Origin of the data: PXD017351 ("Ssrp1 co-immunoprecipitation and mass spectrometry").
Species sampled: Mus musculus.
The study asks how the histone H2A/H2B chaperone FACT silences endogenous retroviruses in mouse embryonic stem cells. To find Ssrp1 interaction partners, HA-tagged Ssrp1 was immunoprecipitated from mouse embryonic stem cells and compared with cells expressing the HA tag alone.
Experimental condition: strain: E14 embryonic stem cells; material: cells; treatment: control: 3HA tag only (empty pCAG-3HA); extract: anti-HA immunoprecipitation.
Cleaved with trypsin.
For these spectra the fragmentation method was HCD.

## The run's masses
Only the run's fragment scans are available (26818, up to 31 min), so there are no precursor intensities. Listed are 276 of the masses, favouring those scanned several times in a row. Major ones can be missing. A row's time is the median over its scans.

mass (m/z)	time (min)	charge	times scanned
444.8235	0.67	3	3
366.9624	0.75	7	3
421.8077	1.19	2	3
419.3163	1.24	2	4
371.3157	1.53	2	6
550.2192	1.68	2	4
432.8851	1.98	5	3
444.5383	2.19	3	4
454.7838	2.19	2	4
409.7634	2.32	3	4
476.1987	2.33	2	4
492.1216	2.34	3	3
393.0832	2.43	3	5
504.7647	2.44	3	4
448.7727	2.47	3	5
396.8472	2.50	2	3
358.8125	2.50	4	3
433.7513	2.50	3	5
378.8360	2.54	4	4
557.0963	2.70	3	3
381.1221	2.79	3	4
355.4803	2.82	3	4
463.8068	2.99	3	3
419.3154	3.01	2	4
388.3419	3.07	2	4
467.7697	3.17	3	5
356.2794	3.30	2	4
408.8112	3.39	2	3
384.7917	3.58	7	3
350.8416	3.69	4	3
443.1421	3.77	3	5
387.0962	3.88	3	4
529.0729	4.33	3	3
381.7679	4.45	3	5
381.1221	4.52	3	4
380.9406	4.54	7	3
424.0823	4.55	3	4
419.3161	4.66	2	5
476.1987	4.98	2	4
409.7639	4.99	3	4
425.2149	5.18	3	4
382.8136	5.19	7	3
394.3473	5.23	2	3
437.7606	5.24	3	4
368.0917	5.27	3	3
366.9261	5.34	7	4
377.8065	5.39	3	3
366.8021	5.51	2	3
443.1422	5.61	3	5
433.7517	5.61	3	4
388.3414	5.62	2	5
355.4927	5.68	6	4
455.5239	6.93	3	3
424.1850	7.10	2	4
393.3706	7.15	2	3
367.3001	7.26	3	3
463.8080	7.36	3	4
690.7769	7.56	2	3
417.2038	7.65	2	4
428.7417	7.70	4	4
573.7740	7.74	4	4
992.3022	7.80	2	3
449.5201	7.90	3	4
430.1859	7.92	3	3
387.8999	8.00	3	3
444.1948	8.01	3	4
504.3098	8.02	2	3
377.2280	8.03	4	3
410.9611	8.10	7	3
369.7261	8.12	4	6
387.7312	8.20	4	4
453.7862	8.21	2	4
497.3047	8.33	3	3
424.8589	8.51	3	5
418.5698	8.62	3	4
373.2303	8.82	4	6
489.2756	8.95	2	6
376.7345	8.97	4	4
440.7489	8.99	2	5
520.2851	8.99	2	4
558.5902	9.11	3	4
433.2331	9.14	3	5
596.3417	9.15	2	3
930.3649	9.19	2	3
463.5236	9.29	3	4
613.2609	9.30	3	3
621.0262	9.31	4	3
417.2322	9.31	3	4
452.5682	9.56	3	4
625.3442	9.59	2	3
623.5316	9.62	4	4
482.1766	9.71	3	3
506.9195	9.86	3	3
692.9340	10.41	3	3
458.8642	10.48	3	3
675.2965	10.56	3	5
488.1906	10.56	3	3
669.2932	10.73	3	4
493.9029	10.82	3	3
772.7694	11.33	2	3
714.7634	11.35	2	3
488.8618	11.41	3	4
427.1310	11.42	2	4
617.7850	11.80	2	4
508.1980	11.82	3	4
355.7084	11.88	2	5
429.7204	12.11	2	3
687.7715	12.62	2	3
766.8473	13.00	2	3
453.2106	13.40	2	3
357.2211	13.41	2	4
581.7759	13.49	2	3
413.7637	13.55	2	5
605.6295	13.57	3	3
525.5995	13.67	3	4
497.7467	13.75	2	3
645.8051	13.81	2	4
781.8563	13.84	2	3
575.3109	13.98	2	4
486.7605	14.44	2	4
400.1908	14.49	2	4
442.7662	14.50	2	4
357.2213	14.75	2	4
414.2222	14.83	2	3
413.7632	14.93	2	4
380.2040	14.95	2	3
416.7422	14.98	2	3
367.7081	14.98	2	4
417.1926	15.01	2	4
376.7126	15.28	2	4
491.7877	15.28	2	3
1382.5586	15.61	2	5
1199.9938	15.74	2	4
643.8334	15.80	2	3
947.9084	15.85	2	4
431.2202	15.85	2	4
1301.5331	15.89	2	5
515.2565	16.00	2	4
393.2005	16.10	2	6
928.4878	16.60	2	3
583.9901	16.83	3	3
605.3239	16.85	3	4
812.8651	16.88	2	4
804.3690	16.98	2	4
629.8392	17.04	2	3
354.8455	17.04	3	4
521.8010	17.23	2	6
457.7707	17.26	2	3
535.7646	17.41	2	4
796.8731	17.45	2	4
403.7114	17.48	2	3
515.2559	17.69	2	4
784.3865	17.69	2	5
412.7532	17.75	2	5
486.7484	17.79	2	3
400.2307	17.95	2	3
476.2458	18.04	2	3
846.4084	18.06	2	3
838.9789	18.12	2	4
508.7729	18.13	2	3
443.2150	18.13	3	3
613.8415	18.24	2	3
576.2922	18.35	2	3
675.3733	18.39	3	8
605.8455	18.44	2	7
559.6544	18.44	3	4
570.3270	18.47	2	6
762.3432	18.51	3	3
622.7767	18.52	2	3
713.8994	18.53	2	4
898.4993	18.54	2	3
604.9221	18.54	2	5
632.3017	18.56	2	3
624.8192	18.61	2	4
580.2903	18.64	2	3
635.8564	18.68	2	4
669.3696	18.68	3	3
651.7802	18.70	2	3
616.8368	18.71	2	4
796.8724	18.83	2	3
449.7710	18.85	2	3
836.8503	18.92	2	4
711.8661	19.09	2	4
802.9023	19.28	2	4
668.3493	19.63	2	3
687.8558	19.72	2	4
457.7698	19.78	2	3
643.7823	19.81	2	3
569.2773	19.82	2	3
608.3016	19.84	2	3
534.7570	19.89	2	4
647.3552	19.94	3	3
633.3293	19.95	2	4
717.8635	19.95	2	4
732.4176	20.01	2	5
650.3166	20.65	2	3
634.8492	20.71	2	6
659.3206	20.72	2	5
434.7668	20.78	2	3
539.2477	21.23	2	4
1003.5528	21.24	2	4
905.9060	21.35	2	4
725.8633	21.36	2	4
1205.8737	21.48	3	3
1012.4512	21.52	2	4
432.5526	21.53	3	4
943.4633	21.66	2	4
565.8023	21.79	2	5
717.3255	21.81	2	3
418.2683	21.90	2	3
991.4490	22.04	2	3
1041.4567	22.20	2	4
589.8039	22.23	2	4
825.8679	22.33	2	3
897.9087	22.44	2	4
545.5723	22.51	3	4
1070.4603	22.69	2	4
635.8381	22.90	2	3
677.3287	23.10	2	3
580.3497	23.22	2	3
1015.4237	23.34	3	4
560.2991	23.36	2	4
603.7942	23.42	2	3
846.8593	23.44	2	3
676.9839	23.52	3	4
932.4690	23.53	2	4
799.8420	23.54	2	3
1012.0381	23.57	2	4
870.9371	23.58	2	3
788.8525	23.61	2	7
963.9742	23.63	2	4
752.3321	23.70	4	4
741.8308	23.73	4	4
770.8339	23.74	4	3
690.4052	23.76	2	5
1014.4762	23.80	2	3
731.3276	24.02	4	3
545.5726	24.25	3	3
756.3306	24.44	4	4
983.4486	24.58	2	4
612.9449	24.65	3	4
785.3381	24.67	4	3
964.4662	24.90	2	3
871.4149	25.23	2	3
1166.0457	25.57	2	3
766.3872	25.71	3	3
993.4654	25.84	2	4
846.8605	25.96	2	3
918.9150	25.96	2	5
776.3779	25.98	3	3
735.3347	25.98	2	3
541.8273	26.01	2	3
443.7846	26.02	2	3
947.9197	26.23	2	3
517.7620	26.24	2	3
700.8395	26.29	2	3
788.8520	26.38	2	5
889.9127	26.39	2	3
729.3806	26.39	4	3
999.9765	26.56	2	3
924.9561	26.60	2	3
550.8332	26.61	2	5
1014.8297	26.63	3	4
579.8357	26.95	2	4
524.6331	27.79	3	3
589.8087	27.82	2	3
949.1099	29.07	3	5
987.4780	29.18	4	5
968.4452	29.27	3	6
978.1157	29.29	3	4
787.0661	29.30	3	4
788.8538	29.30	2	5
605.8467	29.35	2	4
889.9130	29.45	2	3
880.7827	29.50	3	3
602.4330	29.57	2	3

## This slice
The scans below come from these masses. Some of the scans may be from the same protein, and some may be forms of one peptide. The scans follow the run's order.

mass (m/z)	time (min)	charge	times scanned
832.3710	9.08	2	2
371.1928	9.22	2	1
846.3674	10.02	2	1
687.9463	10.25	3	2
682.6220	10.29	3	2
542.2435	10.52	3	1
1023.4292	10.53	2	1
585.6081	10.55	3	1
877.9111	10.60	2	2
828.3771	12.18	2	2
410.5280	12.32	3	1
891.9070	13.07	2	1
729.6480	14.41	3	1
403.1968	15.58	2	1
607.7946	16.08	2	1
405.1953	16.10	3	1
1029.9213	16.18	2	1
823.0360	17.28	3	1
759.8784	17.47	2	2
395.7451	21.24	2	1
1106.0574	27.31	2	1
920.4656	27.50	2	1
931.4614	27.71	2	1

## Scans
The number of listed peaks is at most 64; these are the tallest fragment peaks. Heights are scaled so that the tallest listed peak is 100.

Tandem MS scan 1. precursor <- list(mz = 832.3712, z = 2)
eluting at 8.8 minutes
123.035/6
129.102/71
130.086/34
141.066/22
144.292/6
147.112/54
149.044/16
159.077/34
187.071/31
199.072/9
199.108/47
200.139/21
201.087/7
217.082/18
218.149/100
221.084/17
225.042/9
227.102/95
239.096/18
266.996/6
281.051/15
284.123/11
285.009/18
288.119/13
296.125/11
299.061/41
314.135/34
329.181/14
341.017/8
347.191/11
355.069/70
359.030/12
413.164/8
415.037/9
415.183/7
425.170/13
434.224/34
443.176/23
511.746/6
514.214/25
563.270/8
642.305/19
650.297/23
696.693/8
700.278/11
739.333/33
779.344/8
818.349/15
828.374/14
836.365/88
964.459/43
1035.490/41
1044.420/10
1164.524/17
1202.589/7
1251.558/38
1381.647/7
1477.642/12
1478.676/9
Interpretation: GEPESEAKGESESEAK [very high, 99%]
Source protein: Germ cell nuclear acidic protein (Gcna, A0A1D9BZF0)
Peak assignments: 147.112 = y1 | 218.149 = y2 | 347.191 = y3 | 434.224 = y4 | 563.270 = y5 | 650.297 = y6 | 779.344 = y7 | 836.365 = y8 | 964.459 = y9 | 1035.490 = y10 | 1164.524 = y11 | 1251.558 = y12 | 1477.642 = y14 | 739.333 = y14(2+) | 187.071 = b2 | 284.123 = b3 | 413.164 = b4 | 700.278 = b7 | 828.374 = b8 | 129.102 = y1-H2O | 130.086 = y1-NH3 | 200.139 = y2-H2O | 329.181 = y3-H2O | 818.349 = y8-H2O | 159.077 = a2 | 199.072 = internal ES-H2O | 199.108 = internal EP-CO | 201.087 = internal EA | 217.082 = internal ES | 227.102 = internal EP | 288.119 = internal SEA | 296.125 = internal PES-H2O | 314.135 = internal PES | 443.176 = internal EPES | 514.214 = internal PESEA | 642.305 = internal PESEAK

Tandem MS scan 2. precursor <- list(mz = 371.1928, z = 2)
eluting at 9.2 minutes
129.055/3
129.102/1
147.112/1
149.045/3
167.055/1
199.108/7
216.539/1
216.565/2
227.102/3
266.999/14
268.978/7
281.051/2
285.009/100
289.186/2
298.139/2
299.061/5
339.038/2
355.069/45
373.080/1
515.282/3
Interpretation: unassigned

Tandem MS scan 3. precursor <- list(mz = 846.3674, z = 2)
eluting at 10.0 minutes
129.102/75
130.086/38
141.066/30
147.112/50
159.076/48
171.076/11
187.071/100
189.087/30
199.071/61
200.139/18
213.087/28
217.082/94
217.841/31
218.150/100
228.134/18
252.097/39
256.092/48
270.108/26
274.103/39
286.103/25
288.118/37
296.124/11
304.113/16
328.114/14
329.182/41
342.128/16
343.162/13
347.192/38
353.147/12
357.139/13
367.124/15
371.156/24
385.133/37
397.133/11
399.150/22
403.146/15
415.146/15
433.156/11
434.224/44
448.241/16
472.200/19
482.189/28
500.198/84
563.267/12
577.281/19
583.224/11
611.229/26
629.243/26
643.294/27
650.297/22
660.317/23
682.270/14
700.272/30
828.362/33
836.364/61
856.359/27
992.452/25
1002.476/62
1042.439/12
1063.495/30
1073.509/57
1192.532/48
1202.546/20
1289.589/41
Relative to scan 1, the neutral mass is about 27.99 Da heavier. Shared peaks include scan 1's b7, y1, y2, y3, y4, y5, y6 and y8. Shifted by that mass: scan 1's y9 to 992.452, y10 to 1063.495, y11 to 1192.532.
Interpretation: GEPESEAK[Formyl]GESESEAK [high, 85%] / none of these [very low, 15%]
Source protein: Germ cell nuclear acidic protein (Gcna, A0A1D9BZF0)
Peak assignments: 147.112 = y1 | 218.150 = y2 | 347.192 = y3 | 434.224 = y4 | 563.267 = y5 | 650.297 = y6 | 836.364 = y8 | 992.452 = y9 | 1063.495 = y10 | 1192.532 = y11 | 187.071 = b2 | 500.198 = b5 | 629.243 = b6 | 700.272 = b7 | 1042.439 = b10 | 129.102 = y1-H2O | 130.086 = y1-NH3 | 200.139 = y2-H2O | 329.182 = y3-H2O | 482.189 = b5-H2O | 611.229 = b6-H2O | 682.270 = b7-H2O | 159.076 = a2 | 472.200 = a5 | 189.087 = internal ES-CO | 199.071 = internal ES-H2O | 217.082 = internal ES | 228.134 = internal AK[Formyl] | 256.092 = internal GES-H2O | 270.108 = internal SEA-H2O | 274.103 = internal GES | 286.103 = internal SES-H2O | 288.118 = internal SEA | 304.113 = internal SES | 343.162 = internal K[Formyl]GE | 403.146 = internal GESE | 433.156 = internal ESES

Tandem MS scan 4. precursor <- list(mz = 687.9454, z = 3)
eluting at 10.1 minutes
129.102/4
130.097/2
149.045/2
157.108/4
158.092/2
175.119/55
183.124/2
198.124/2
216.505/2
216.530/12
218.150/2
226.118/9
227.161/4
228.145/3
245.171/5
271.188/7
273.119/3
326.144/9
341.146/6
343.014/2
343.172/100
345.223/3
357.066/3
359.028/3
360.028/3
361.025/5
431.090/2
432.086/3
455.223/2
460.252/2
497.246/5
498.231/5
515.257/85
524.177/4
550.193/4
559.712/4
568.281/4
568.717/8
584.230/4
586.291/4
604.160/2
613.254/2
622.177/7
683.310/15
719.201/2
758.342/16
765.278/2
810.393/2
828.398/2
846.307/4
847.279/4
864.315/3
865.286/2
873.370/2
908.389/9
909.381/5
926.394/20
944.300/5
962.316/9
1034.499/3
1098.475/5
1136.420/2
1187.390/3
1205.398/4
Interpretation: not identified

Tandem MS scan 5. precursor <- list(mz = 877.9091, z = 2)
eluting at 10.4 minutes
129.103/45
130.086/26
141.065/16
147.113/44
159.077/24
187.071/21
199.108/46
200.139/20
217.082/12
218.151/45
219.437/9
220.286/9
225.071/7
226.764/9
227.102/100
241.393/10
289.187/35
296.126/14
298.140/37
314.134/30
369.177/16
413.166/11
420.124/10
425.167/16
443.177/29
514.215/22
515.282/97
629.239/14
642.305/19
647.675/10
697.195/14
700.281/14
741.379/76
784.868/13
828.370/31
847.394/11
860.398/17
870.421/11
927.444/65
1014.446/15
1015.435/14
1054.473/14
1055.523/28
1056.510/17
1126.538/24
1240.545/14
Interpretation: GEPESEAKGEPEPEAAK [very high, 99%]
Source protein: Germ cell nuclear acidic protein (Gcna, A0A1D9BZF0)
Peak assignments: 147.113 = y1 | 218.151 = y2 | 289.187 = y3 | 515.282 = y5 | 741.379 = y7 | 870.421 = y8 | 927.444 = y9 | 1055.523 = y10 | 784.868 = y15(2+) | 187.071 = b2 | 413.166 = b4 | 629.239 = b6 | 700.281 = b7 | 828.370 = b8 | 1014.446 = b10 | 1240.545 = b12 | 129.103 = y1-H2O | 130.086 = y1-NH3 | 200.139 = y2-H2O | 159.077 = a2 | 199.108 = internal EP-CO | 217.082 = internal ES | 227.102 = internal EP | 296.126 = internal PES-H2O | 298.140 = internal PEA | 314.134 = internal PES | 369.177 = internal PEAA | 443.177 = internal EPES | 514.215 = internal PESEA | 642.305 = internal PESEAK

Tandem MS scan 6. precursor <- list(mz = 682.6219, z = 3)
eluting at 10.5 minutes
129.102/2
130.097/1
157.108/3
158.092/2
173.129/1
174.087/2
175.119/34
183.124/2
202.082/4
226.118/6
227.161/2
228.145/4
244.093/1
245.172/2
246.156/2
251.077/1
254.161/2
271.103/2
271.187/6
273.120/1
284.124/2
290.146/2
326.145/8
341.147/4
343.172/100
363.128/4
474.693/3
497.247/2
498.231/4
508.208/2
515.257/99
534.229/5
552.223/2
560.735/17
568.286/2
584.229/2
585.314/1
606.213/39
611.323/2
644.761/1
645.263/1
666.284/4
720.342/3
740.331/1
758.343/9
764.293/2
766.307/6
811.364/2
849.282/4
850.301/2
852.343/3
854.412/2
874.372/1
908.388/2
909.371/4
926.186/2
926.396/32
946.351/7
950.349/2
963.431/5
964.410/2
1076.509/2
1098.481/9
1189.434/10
Interpretation: RADPQDGADPQDGADPQDR with a sodium ion in place of a proton (+21.982 Da); the site is not settled [high, 90%]
Source protein: Germ cell nuclear acidic protein (Gcna, A0A1D9BZF0)
Peak assignments: 175.119 = y1 | 290.146 = y2 | 515.257 = y4 | 758.343 = y7 | 1098.481 = y10 | 852.343 = y16(2+) | 228.145 = b2 | 343.172 = b3 | 568.286 = b5 | 740.331 = b7 | 811.364 = b8 | 474.693 = b9(2+) | 644.761 = b12(2+) | 766.307 = b15(2+) | 157.108 = y1-H2O | 158.092 = y1-NH3 | 273.120 = y2-NH3 | 497.247 = y4-H2O | 498.231 = y4-NH3 | 326.145 = b3-NH3 | 666.284 = b6-NH3 | 226.118 = internal PQ | 244.093 = internal QD | 284.124 = internal ADP | 341.147 = internal DPQ | 363.128 = internal D[Cation:Na]PQ | 584.229 = internal PQDGAD | 606.213 = internal PQDGAD[Cation:Na] | 645.263 = b12(2+) 13C

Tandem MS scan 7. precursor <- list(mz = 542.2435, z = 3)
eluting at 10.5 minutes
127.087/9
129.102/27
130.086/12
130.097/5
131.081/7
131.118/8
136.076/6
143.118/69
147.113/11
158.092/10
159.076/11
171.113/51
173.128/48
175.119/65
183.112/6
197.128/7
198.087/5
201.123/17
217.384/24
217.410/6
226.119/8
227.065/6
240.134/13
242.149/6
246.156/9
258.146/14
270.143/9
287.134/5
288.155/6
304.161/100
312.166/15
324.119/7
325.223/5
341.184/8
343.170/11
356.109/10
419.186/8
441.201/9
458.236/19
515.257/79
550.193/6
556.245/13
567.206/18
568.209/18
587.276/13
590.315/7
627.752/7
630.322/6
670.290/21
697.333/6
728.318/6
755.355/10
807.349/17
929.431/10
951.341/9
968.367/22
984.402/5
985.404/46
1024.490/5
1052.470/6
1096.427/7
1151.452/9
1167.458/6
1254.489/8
Interpretation: VASLSAQC[+58.0055]HNHDER [high, 90%]
Source protein: SUN domain-containing protein 1 (Sun1, Q9D666)
Peak assignments: 175.119 = y1 | 304.161 = y2 | 419.186 = y3 | 556.245 = y4 | 670.290 = y5 | 807.349 = y6 | 968.367 = y7 | 1096.427 = y8 | 1167.458 = y9 | 1254.489 = y10 | 627.752 = y10(2+) | 171.113 = b2 | 258.146 = b3 | 158.092 = y1-NH3 | 287.134 = y2-NH3 | 951.341 = y7-NH3 | 240.134 = b3-H2O | 143.118 = a2 | 131.081 = internal AS-CO | 159.076 = internal AS | 173.128 = internal SL-CO | 183.112 = internal SL-H2O | 201.123 = internal SL | 270.143 = internal SLS-H2O | 288.155 = internal SLS

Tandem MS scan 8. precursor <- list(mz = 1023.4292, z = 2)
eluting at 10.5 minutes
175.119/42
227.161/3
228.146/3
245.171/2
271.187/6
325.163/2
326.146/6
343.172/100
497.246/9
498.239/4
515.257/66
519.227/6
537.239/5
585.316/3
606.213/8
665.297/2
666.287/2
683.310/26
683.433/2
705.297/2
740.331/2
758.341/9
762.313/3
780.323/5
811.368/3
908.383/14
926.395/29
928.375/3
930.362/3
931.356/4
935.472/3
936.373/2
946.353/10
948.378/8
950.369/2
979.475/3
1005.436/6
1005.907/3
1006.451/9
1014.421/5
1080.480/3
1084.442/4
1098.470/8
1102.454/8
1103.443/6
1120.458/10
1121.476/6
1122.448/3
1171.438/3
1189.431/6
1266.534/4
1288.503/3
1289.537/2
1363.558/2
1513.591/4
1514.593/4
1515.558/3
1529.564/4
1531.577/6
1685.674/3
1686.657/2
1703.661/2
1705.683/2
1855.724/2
Same neutral mass as scan 6, at another charge and at about the same time. A modification may sit on another residue here, which would move the fragments between the two sites. Shared peaks include that scan's b2, b3, b7, b8, y1, y4 and y7.
Interpretation: RADPQDGADPQDGADPQDR + a sodium ion in place of a proton (+21.982 Da) (site open) [high, 90%]
Source protein: Germ cell nuclear acidic protein (Gcna, A0A1D9BZF0)
Peak assignments: 175.119 = y1 | 515.257 = y4 | 758.341 = y7 | 1120.458 = y10 | 1363.558 = y13 | 228.146 = b2 | 343.172 = b3 | 683.310 = b6 | 740.331 = b7 | 811.368 = b8 | 926.395 = b9 | 1288.503 = b12 | 936.373 = b18(2+) | 497.246 = y4-H2O | 1102.454 = y10-H2O | 1103.443 = y10-NH3 | 1685.674 = y16-H2O | 1686.657 = y16-NH3 | 325.163 = b3-H2O | 326.146 = b3-NH3 | 665.297 = b6-H2O | 666.287 = b6-NH3 | 908.383 = b9-H2O | 1005.436 = b10-H2O | 1513.591 = b15-H2O | 1014.421 = p-H2O(2+) | 606.213 = internal PQD[Cation:Na]GAD | 1514.593 = b15-H2O 13C

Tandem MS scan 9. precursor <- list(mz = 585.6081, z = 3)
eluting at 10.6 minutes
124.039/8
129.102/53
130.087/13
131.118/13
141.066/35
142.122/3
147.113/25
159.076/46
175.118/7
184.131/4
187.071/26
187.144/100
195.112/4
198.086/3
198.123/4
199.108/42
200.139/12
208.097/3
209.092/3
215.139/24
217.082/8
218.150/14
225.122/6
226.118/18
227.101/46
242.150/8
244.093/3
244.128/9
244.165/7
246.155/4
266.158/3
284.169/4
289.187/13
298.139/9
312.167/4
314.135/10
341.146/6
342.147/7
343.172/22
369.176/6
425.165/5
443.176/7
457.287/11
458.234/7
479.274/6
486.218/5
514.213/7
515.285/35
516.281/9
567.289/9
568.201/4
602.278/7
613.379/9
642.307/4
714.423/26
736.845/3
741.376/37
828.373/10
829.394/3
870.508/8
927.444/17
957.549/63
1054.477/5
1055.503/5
The same neutral mass as scan 5, in a different charge state and at about the same time. Recurring here: scan 5's b2, b8, y1, y2, y3, y5, y7 and y9.
Interpretation: GEPESEAKGEPEPEAAK [high, 90%]
Source protein: Germ cell nuclear acidic protein (Gcna, A0A1D9BZF0)
Peak assignments: 147.113 = y1 | 218.150 = y2 | 289.187 = y3 | 515.285 = y5 | 741.376 = y7 | 927.444 = y9 | 187.071 = b2 | 828.373 = b8 | 129.102 = y1-H2O | 130.087 = y1-NH3 | 200.139 = y2-H2O | 159.076 = a2 | 298.139 = internal PEA | 314.135 = internal PES | 369.176 = internal PEAA | 443.176 = internal EPES | 514.213 = internal PESEA | 642.307 = internal PESEAK

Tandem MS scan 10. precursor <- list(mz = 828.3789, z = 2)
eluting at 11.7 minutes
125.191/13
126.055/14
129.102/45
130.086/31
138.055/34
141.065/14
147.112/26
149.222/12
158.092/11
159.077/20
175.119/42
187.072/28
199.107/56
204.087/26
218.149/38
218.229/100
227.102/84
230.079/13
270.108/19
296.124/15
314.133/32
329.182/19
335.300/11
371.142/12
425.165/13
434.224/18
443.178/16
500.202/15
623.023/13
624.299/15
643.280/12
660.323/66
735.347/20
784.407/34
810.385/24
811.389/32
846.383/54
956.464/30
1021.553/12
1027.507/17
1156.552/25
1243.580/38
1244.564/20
Interpretation: no confident match

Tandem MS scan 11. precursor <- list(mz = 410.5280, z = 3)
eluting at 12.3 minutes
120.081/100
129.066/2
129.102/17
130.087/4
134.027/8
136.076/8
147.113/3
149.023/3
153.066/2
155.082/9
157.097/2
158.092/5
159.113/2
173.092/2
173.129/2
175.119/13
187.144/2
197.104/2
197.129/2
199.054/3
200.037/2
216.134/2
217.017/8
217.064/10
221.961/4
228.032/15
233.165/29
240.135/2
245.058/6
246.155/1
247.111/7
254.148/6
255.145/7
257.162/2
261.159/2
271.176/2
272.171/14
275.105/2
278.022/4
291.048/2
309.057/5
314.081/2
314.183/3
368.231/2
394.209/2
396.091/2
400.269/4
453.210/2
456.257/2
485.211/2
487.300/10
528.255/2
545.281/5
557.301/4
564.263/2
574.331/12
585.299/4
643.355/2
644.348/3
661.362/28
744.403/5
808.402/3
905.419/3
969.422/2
Interpretation: FIC[+58.0055]M[+15.9949]SSSKPR [high, 90%]
Source protein: Germ cell nuclear acidic protein (Gcna, A0A1D9BZF0)
Peak assignments: 175.119 = y1 | 272.171 = y2 | 400.269 = y3 | 487.300 = y4 | 574.331 = y5 | 661.362 = y6 | 808.402 = y7 | 969.422 = y8 | 485.211 = y8(2+) | 261.159 = b2 | 158.092 = y1-NH3 | 255.145 = y2-NH3 | 557.301 = y5-NH3 | 643.355 = y6-H2O | 744.403 = y7-CH4SO | 905.419 = y8-CH4SO | 453.210 = y8-CH4SO(2+) | 233.165 = a2 | 216.134 = internal SK | 247.111 = internal IC[+58.0055]-CO | 275.105 = internal IC[+58.0055] | 309.057 = internal C[+58.0055]M[+15.9949] | 396.091 = internal C[+58.0055]M[+15.9949]S | 120.081 = imm(F)

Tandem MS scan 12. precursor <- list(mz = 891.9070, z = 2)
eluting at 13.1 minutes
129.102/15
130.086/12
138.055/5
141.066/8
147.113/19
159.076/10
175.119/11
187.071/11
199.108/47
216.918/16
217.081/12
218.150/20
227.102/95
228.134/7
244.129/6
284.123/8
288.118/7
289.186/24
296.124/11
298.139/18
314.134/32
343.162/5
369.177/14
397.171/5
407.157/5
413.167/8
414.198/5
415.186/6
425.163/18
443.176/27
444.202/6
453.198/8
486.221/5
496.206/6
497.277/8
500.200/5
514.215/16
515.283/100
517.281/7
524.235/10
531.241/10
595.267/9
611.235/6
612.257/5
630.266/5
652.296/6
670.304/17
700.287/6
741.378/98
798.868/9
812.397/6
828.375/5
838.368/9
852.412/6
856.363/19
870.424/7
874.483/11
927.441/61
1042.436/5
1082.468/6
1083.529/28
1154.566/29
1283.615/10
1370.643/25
Against scan 5, this peptide measures about 28.00 Da heavier. The peaks in common include scan 5's b7, y1, y2, y3, y5, y7, y8 and y9. Shifted by that mass, divided by the ion's charge: that scan's b8 to 856.363, b10 to 1042.436, y10 to 1083.529, y15(2+) to 798.868.
Interpretation: GEPESEAK[Formyl]GEPEPEAAK [high, 90%]
Source protein: Germ cell nuclear acidic protein (Gcna, A0A1D9BZF0)
Peak assignments: 147.113 = y1 | 218.150 = y2 | 289.186 = y3 | 515.283 = y5 | 741.378 = y7 | 870.424 = y8 | 927.441 = y9 | 1083.529 = y10 | 1154.566 = y11 | 1283.615 = y12 | 1370.643 = y13 | 798.868 = y15(2+) | 187.071 = b2 | 284.123 = b3 | 413.167 = b4 | 500.200 = b5 | 700.287 = b7 | 856.363 = b8 | 1042.436 = b10 | 129.102 = y1-H2O | 130.086 = y1-NH3 | 497.277 = y5-H2O | 852.412 = y8-H2O | 611.235 = b6-H2O | 838.368 = b8-H2O | 159.076 = a2 | 828.375 = a8 | 199.108 = internal EP-CO | 217.081 = internal ES | 227.102 = internal EP | 228.134 = internal AK[Formyl] | 288.118 = internal SEA | 296.124 = internal PES-H2O | 298.139 = internal PEA | 314.134 = internal PES | 343.162 = internal K[Formyl]GE | 369.177 = internal PEAA | 414.198 = internal EAK[Formyl]G | 443.176 = internal EPES | 453.198 = internal EPEP | 514.215 = internal PESEA | 524.235 = internal PEPEA | 670.304 = internal PESEAK[Formyl]

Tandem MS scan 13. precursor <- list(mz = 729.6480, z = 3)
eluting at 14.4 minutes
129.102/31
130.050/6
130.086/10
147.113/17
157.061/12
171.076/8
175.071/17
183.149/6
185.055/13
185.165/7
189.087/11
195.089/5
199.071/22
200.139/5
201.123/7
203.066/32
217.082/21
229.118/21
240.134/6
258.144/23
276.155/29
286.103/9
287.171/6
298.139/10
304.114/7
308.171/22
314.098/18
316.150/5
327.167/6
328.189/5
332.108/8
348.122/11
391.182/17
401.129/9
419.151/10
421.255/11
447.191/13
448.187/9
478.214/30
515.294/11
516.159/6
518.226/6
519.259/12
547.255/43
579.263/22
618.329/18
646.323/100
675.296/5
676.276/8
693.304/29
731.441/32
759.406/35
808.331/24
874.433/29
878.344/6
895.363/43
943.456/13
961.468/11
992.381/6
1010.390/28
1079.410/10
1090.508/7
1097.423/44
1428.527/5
Interpretation: KASC[+58.0055]VVIDSESDSDNTSDEK [high, 90%]
Source protein: Germ cell nuclear acidic protein (Gcna, A0A1D9BZF0)
Peak assignments: 147.113 = y1 | 276.155 = y2 | 391.182 = y3 | 478.214 = y4 | 579.263 = y5 | 693.304 = y6 | 808.331 = y7 | 895.363 = y8 | 1010.390 = y9 | 1097.423 = y10 | 1428.527 = y13 | 200.139 = b2 | 287.171 = b3 | 448.187 = b4 | 547.255 = b5 | 646.323 = b6 | 759.406 = b7 | 874.433 = b8 | 961.468 = b9 | 1090.508 = b10 | 129.102 = y1-H2O | 130.086 = y1-NH3 | 258.144 = y2-H2O | 675.296 = y6-H2O | 676.276 = y6-NH3 | 878.344 = y8-NH3 | 992.381 = y9-H2O | 1079.410 = y10-H2O | 943.456 = b9-H2O | 519.259 = a5 | 618.329 = a6 | 171.076 = internal TS-H2O | 175.071 = internal DS-CO | 185.055 = internal DS-H2O | 189.087 = internal TS | 199.071 = internal SE-H2O | 201.123 = internal ID-CO | 203.066 = internal DS | 217.082 = internal SE | 229.118 = internal ID | 286.103 = internal SES-H2O | 298.139 = internal IDS-H2O | 304.114 = internal SES | 314.098 = internal DSE-H2O | 316.150 = internal IDS | 328.189 = internal VID | 332.108 = internal DSE | 348.122 = internal SC[+58.0055]V | 447.191 = internal SC[+58.0055]VV

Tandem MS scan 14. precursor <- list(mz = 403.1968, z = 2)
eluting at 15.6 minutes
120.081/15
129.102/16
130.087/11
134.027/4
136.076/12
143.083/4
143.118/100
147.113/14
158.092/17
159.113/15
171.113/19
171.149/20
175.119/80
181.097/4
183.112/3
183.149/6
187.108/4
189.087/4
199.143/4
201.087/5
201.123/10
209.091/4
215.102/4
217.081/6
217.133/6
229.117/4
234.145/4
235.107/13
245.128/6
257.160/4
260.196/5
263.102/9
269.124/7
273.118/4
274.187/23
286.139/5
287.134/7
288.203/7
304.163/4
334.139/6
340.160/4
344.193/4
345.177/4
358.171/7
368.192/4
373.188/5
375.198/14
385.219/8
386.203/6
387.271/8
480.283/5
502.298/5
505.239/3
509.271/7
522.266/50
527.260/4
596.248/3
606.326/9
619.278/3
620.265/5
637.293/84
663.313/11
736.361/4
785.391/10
Interpretation: AAC[+58.0055]DLVR [high, 90%]
Source protein: Exportin-2 (Cse1l, Q9ERK4)
Peak assignments: 175.119 = y1 | 274.187 = y2 | 387.271 = y3 | 502.298 = y4 | 663.313 = y5 | 143.083 = b2 | 158.092 = y1-NH3 | 257.160 = y2-NH3

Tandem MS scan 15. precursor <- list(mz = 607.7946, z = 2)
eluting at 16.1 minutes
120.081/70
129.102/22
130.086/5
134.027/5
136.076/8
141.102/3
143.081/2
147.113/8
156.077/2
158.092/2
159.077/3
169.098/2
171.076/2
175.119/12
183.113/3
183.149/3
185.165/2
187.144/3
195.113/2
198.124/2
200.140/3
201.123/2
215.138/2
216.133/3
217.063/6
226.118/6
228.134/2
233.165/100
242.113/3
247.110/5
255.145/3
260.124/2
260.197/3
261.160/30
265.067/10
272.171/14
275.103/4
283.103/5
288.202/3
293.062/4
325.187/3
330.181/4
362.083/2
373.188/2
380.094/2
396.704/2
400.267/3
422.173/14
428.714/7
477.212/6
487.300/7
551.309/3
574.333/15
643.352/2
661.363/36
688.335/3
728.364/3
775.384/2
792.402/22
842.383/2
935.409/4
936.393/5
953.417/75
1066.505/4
Interpretation: FIC[+58.0055]MSSSKPR isolated at M+1 [high, 90%]
Source protein: Germ cell nuclear acidic protein (Gcna, A0A1D9BZF0)
Peak assignments: 175.119 = y1 | 272.171 = y2 | 400.267 = y3 | 487.300 = y4 | 574.333 = y5 | 661.363 = y6 | 792.402 = y7 | 396.704 = y7(2+) | 953.417 = y8 | 477.212 = y8(2+) | 1066.505 = y9 | 261.160 = b2 | 422.173 = b3 | 158.092 = y1-NH3 | 255.145 = y2-NH3 | 643.352 = y6-H2O | 935.409 = y8-H2O | 936.393 = y8-NH3 | 233.165 = a2 | 198.124 = internal SK-H2O | 216.133 = internal SK | 247.110 = internal IC[+58.0055]-CO | 265.067 = internal C[+58.0055]M-CO | 275.103 = internal IC[+58.0055] | 293.062 = internal C[+58.0055]M | 362.083 = internal C[+58.0055]MS-H2O | 380.094 = internal C[+58.0055]MS | 120.081 = imm(F)

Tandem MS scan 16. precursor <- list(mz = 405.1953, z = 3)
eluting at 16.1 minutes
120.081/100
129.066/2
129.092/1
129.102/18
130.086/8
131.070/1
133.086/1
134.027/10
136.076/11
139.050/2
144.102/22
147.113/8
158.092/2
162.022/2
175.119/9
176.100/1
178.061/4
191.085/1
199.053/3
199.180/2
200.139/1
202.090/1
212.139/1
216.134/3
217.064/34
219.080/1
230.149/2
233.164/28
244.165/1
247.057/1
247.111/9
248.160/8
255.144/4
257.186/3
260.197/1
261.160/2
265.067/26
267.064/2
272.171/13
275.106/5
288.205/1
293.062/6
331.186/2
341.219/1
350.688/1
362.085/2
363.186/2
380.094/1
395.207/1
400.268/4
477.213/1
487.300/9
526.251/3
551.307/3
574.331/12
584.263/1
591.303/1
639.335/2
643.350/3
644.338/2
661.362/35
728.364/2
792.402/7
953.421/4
Relative to scan 11, this peptide measures about 16.00 Da lighter. The peaks in common include scan 11's b2, y1, y2, y3, y4, y5 and y6. Shifted by that mass, divided by the ion's charge: scan 11's y7 to 792.402, y8 to 953.421, y8(2+) to 477.213.
Interpretation: FIC[+58.0055]MSSSKPR [high, 90%]
Source protein: Germ cell nuclear acidic protein (Gcna, A0A1D9BZF0)
Peak assignments: 175.119 = y1 | 272.171 = y2 | 400.268 = y3 | 487.300 = y4 | 574.331 = y5 | 661.362 = y6 | 331.186 = y6(2+) | 792.402 = y7 | 953.421 = y8 | 477.213 = y8(2+) | 261.160 = b2 | 158.092 = y1-NH3 | 255.144 = y2-NH3 | 643.350 = y6-H2O | 644.338 = y6-NH3 | 233.164 = a2 | 191.085 = internal MS-CO | 216.134 = internal SK | 219.080 = internal MS | 247.111 = internal IC[+58.0055]-CO | 265.067 = internal C[+58.0055]M-CO | 275.106 = internal IC[+58.0055] | 293.062 = internal C[+58.0055]M | 362.085 = internal C[+58.0055]MS-H2O | 380.094 = internal C[+58.0055]MS | 120.081 = imm(F)

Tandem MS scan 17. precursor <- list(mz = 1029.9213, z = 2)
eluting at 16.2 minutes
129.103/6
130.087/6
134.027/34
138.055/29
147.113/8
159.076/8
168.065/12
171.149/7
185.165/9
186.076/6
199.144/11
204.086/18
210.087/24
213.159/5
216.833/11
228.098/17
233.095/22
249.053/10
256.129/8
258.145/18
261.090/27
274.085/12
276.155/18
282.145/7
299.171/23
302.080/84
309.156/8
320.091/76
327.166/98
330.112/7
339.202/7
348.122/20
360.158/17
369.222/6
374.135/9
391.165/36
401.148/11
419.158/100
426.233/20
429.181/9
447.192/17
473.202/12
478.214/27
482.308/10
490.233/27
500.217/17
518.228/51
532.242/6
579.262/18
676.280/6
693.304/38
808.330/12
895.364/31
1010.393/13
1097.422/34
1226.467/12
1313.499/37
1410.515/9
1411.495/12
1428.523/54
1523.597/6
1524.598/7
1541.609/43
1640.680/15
Relative to scan 13, this peptide measures about 128.09 Da lighter. The peaks in common include that scan's y4, y5, y6, y7, y8, y9, y10 and y13. Moved by the same mass: that scan's b3 to 159.076 (b2 here), b4 to 320.091 (b3 here), b5 to 419.158 (b4 here), b6 to 518.228 (b5 here).
Interpretation: ASC[+58.0055]VVIDSESDSDNTSDEK [high, 90%]
Source protein: Germ cell nuclear acidic protein (Gcna, A0A1D9BZF0)
Peak assignments: 147.113 = y1 | 276.155 = y2 | 478.214 = y4 | 579.262 = y5 | 693.304 = y6 | 808.330 = y7 | 895.364 = y8 | 1010.393 = y9 | 1097.422 = y10 | 1226.467 = y11 | 1313.499 = y12 | 1428.523 = y13 | 1541.609 = y14 | 1640.680 = y15 | 159.076 = b2 | 320.091 = b3 | 419.158 = b4 | 518.228 = b5 | 129.103 = y1-H2O | 130.087 = y1-NH3 | 258.145 = y2-H2O | 676.280 = y6-NH3 | 1410.515 = y13-H2O | 1411.495 = y13-NH3 | 1523.597 = y14-H2O | 302.080 = b3-H2O | 401.148 = b4-H2O | 500.217 = b5-H2O | 391.165 = a4 | 490.233 = a5 | 171.149 = internal VV-CO | 185.165 = internal VI-CO | 199.144 = internal VV | 213.159 = internal VI | 233.095 = internal C[+58.0055]V-CO | 249.053 = internal SC[+58.0055] | 261.090 = internal C[+58.0055]V | 330.112 = internal SC[+58.0055]V-H2O | 348.122 = internal SC[+58.0055]V | 360.158 = internal C[+58.0055]VV | 447.192 = internal SC[+58.0055]VV | 1524.598 = y14-H2O 13C

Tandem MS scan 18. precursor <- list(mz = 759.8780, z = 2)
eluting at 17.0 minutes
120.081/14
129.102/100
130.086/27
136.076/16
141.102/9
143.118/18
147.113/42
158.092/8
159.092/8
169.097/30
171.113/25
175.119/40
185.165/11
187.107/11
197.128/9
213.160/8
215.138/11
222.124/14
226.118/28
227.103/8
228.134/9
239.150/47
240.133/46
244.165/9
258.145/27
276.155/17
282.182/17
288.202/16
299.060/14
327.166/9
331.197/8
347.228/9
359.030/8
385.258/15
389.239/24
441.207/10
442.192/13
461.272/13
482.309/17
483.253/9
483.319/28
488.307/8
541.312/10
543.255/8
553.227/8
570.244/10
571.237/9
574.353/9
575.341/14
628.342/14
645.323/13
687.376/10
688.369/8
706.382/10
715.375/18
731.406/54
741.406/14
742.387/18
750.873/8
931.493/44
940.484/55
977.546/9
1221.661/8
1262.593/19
Interpretation: QKSDEPQMSVLEK [very high, 99%]
Source protein: Germ cell nuclear acidic protein (Gcna, A0A1D9BZF0)
Peak assignments: 147.113 = y1 | 276.155 = y2 | 389.239 = y3 | 488.307 = y4 | 575.341 = y5 | 706.382 = y6 | 931.493 = y8 | 1262.593 = y11 | 129.102 = y1-H2O | 130.086 = y1-NH3 | 258.145 = y2-H2O | 688.369 = y6-H2O | 239.150 = b2-H2O | 240.133 = b2-NH3 | 327.166 = b3-NH3 | 441.207 = b4-H2O | 442.192 = b4-NH3 | 571.237 = b5-NH3 | 750.873 = p-H2O(2+) | 543.255 = internal PQMSV

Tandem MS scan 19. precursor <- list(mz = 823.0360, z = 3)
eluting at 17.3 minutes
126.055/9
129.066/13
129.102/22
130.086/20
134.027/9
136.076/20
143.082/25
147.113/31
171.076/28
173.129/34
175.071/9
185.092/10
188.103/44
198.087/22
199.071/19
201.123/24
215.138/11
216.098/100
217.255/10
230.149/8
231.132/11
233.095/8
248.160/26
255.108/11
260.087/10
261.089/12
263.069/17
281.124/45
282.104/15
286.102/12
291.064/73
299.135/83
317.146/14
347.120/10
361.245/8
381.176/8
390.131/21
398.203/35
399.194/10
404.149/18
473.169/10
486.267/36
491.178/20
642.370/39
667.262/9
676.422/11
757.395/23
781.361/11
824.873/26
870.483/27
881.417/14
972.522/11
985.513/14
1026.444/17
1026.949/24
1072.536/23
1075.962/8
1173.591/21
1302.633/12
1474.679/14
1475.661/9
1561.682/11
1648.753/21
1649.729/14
Interpretation: NTTVC[+58.0055]EISSGDETSDIDRPGGQK [high, 90%]
Source protein: Germ cell nuclear acidic protein (Gcna, A0A1D9BZF0)
Peak assignments: 147.113 = y1 | 486.267 = y5 | 642.370 = y6 | 757.395 = y7 | 870.483 = y8 | 985.513 = y9 | 1072.536 = y10 | 1173.591 = y11 | 1302.633 = y12 | 1474.679 = y14 | 781.361 = y15(2+) | 1648.753 = y16 | 824.873 = y16(2+) | 881.417 = y17(2+) | 1026.444 = y19(2+) | 216.098 = b2 | 317.146 = b3 | 129.102 = y1-H2O | 130.086 = y1-NH3 | 198.087 = b2-H2O | 199.071 = b2-NH3 | 299.135 = b3-H2O | 398.203 = b4-H2O | 399.194 = b4-NH3 | 188.103 = a2 | 173.129 = internal TV-CO | 175.071 = internal SS | 201.123 = internal TV | 233.095 = internal VC[+58.0055]-CO | 260.087 = internal SGD | 261.089 = internal VC[+58.0055] | 263.069 = internal C[+58.0055]E-CO | 291.064 = internal C[+58.0055]E | 347.120 = internal SSGD | 390.131 = internal VC[+58.0055]E | 404.149 = internal C[+58.0055]EI | 491.178 = internal TVC[+58.0055]E | 1026.949 = y19(2+) 13C

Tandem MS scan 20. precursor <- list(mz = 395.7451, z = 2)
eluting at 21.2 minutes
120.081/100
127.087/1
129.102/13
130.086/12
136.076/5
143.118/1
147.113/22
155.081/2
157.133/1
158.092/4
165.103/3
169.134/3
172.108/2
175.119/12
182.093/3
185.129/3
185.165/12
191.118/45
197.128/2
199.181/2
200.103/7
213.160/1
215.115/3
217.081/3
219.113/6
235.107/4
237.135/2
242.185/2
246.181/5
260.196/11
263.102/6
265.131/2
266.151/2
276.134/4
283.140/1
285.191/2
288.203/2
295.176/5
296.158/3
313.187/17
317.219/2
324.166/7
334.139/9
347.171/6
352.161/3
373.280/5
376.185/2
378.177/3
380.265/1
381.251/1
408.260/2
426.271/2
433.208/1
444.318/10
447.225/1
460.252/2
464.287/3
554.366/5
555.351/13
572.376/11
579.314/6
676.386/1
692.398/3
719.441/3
Interpretation: AFQALIK [very high, 99%]
Source protein: p53 tumor suppressor (Q9JLE0)
Peak assignments: 147.113 = y1 | 260.196 = y2 | 373.280 = y3 | 444.318 = y4 | 572.376 = y5 | 719.441 = y6 | 219.113 = b2 | 347.171 = b3 | 129.102 = y1-H2O | 130.086 = y1-NH3 | 242.185 = y2-H2O | 555.351 = y5-NH3 | 191.118 = a2 | 157.133 = internal AL-CO | 172.108 = internal QA-CO | 185.129 = internal AL | 200.103 = internal QA | 276.134 = internal FQ | 313.187 = internal QAL | 426.271 = internal QALI | 460.252 = internal FQAL | 120.081 = imm(F)

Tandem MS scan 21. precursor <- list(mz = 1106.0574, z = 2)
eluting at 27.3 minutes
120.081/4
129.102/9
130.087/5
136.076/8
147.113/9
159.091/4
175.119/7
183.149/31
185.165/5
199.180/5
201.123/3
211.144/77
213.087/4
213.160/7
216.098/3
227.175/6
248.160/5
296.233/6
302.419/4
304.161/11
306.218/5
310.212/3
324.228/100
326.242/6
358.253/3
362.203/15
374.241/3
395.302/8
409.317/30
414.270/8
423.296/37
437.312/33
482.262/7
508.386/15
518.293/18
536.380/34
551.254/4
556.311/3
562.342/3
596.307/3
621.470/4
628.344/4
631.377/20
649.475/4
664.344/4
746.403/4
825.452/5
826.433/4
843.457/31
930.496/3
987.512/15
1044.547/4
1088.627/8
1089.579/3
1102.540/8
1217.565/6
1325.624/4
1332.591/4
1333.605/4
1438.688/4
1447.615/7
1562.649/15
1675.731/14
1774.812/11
Interpretation: LPLIVIDDDDDGSPDLK[Formyl]NTK [high, 90%]
Source protein: Germ cell nuclear acidic protein (Gcna, A0A1D9BZF0)
Peak assignments: 147.113 = y1 | 248.160 = y2 | 362.203 = y3 | 518.293 = y4 | 631.377 = y5 | 746.403 = y6 | 843.457 = y7 | 930.496 = y8 | 987.512 = y9 | 1102.540 = y10 | 1217.565 = y11 | 1332.591 = y12 | 1447.615 = y13 | 1562.649 = y14 | 1675.731 = y15 | 1774.812 = y16 | 211.144 = b2 | 324.228 = b3 | 437.312 = b4 | 536.380 = b5 | 129.102 = y1-H2O | 130.087 = y1-NH3 | 825.452 = y7-H2O | 826.433 = y7-NH3 | 306.218 = b3-H2O | 183.149 = a2 | 296.233 = a3 | 409.317 = a4 | 508.386 = a5 | 185.165 = internal IV-CO | 199.180 = internal LI-CO | 213.087 = internal PD | 213.160 = internal IV | 216.098 = internal NT | 227.175 = internal LI | 326.242 = internal LIV | 423.296 = internal PLIV | 482.262 = internal PDLK[Formyl] | 596.307 = internal PDLK[Formyl]N | 1333.605 = y12 13C

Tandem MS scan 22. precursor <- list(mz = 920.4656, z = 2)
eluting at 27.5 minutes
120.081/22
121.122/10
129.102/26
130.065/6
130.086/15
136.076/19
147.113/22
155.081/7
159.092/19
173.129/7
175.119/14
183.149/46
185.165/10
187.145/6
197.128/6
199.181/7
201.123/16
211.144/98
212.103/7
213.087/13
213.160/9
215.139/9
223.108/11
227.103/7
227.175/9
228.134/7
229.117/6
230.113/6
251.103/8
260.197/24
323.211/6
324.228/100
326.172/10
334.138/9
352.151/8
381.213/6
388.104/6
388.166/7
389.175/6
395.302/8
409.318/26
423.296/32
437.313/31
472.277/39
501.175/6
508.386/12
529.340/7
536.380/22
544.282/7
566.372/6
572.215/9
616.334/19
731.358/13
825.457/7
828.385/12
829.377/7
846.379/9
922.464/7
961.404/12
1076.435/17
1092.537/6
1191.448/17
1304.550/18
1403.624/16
Compared with scan 21, this peptide measures about 371.18 Da lighter. Shared peaks include scan 21's b2, b3, b4, b5 and y1. Moved by the same mass: scan 21's y5 to 260.197 (y2 here), y7 to 472.277 (y4 here), y9 to 616.334 (y6 here), y10 to 731.358 (y7 here), y11 to 846.379 (y8 here).
Interpretation: LPLIVIDDDDDGSPDLK [very high, 99%]
Source protein: Germ cell nuclear acidic protein (Gcna, A0A1D9BZF0)
Peak assignments: 147.113 = y1 | 260.197 = y2 | 472.277 = y4 | 616.334 = y6 | 731.358 = y7 | 846.379 = y8 | 961.404 = y9 | 1076.435 = y10 | 1304.550 = y12 | 1403.624 = y13 | 211.144 = b2 | 324.228 = b3 | 437.313 = b4 | 536.380 = b5 | 129.102 = y1-H2O | 130.086 = y1-NH3 | 183.149 = a2 | 409.318 = a4 | 508.386 = a5 | 185.165 = internal IV-CO | 199.181 = internal LI-CO | 201.123 = internal ID-CO | 213.087 = internal PD | 213.160 = internal IV | 227.175 = internal LI | 229.117 = internal ID | 326.172 = internal PDL | 423.296 = internal PLIV

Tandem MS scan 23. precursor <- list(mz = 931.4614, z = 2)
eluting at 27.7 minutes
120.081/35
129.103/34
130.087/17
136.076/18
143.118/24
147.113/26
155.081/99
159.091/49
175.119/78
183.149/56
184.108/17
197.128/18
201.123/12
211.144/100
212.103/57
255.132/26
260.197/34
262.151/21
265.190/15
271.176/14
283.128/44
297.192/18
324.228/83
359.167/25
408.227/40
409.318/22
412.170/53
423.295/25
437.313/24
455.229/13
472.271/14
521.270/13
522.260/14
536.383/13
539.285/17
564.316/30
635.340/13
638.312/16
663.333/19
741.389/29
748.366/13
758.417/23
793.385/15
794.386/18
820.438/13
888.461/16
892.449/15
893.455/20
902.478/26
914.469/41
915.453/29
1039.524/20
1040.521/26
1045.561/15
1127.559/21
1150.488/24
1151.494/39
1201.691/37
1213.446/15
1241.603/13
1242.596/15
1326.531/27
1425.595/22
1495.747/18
Relative to scan 22, this peptide measures about 21.99 Da heavier. The peaks in common include scan 22's b2, b3, b4, b5, y1 and y2. Moved by the same mass: that scan's y12 to 1326.531, y13 to 1425.595.
Interpretation: LPLIVIDDDDDGSPDLK and a sodium ion in place of a proton (+21.982 Da), position not fixed by the fragments [high, 90%]
Source protein: Germ cell nuclear acidic protein (Gcna, A0A1D9BZF0)
Peak assignments: 147.113 = y1 | 260.197 = y2 | 1213.446 = y11 | 1326.531 = y12 | 1425.595 = y13 | 211.144 = b2 | 324.228 = b3 | 437.313 = b4 | 536.383 = b5 | 129.103 = y1-H2O | 130.087 = y1-NH3 | 183.149 = a2 | 409.318 = a4 | 423.295 = internal PLIV

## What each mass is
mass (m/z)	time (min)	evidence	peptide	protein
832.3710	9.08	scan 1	GEPESEAKGESESEAK	Gcna
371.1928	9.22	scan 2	not assigned	-
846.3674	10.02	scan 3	GEPESEAK[Formyl]GESESEAK	Gcna
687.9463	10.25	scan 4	not assigned	-
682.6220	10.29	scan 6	RADPQDGADPQDGADPQDR, carrying a sodium ion in place of a proton (+21.982 Da) at an undetermined site	Gcna
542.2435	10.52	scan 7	VASLSAQC[+58.0055]HNHDER	Sun1
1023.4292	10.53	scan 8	RADPQDGADPQDGADPQDR with a sodium ion in place of a proton (+21.982 Da); the site is not settled	Gcna
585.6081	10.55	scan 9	GEPESEAKGEPEPEAAK	Gcna
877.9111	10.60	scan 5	GEPESEAKGEPEPEAAK	Gcna
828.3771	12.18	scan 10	not assigned	-
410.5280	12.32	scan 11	FIC[+58.0055]M[+15.9949]SSSKPR	Gcna
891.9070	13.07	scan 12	GEPESEAK[Formyl]GEPEPEAAK	Gcna
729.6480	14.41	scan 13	KASC[+58.0055]VVIDSESDSDNTSDEK	Gcna
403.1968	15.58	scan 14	AAC[+58.0055]DLVR	Cse1l
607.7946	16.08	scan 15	FIC[+58.0055]MSSSKPR isolated at M+1	Gcna
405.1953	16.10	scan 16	FIC[+58.0055]MSSSKPR	Gcna
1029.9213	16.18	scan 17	ASC[+58.0055]VVIDSESDSDNTSDEK	Gcna
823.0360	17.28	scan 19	NTTVC[+58.0055]EISSGDETSDIDRPGGQK	Gcna
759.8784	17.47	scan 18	QKSDEPQMSVLEK	Gcna
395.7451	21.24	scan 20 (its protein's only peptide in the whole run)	AFQALIK	p53 tumor suppressor (Q9JLE0) (rests on one peptide)
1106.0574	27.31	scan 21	LPLIVIDDDDDGSPDLK[Formyl]NTK	Gcna
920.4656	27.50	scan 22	LPLIVIDDDDDGSPDLK	Gcna
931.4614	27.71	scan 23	LPLIVIDDDDDGSPDLK and a sodium ion in place of a proton (+21.982 Da), position not fixed by the fragments	Gcna

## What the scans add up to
- Scans 1, 3, 5, 6, 8, 9, 11, 12, 13, 15, 16, 17, 18, 19, 21, 22 and 23: 10 peptides of Germ cell nuclear acidic protein (Gcna, A0A1D9BZF0). These scans cover residues 63-138, 199-214, 335-351, 402-411 and 416-434 of its 507 residues.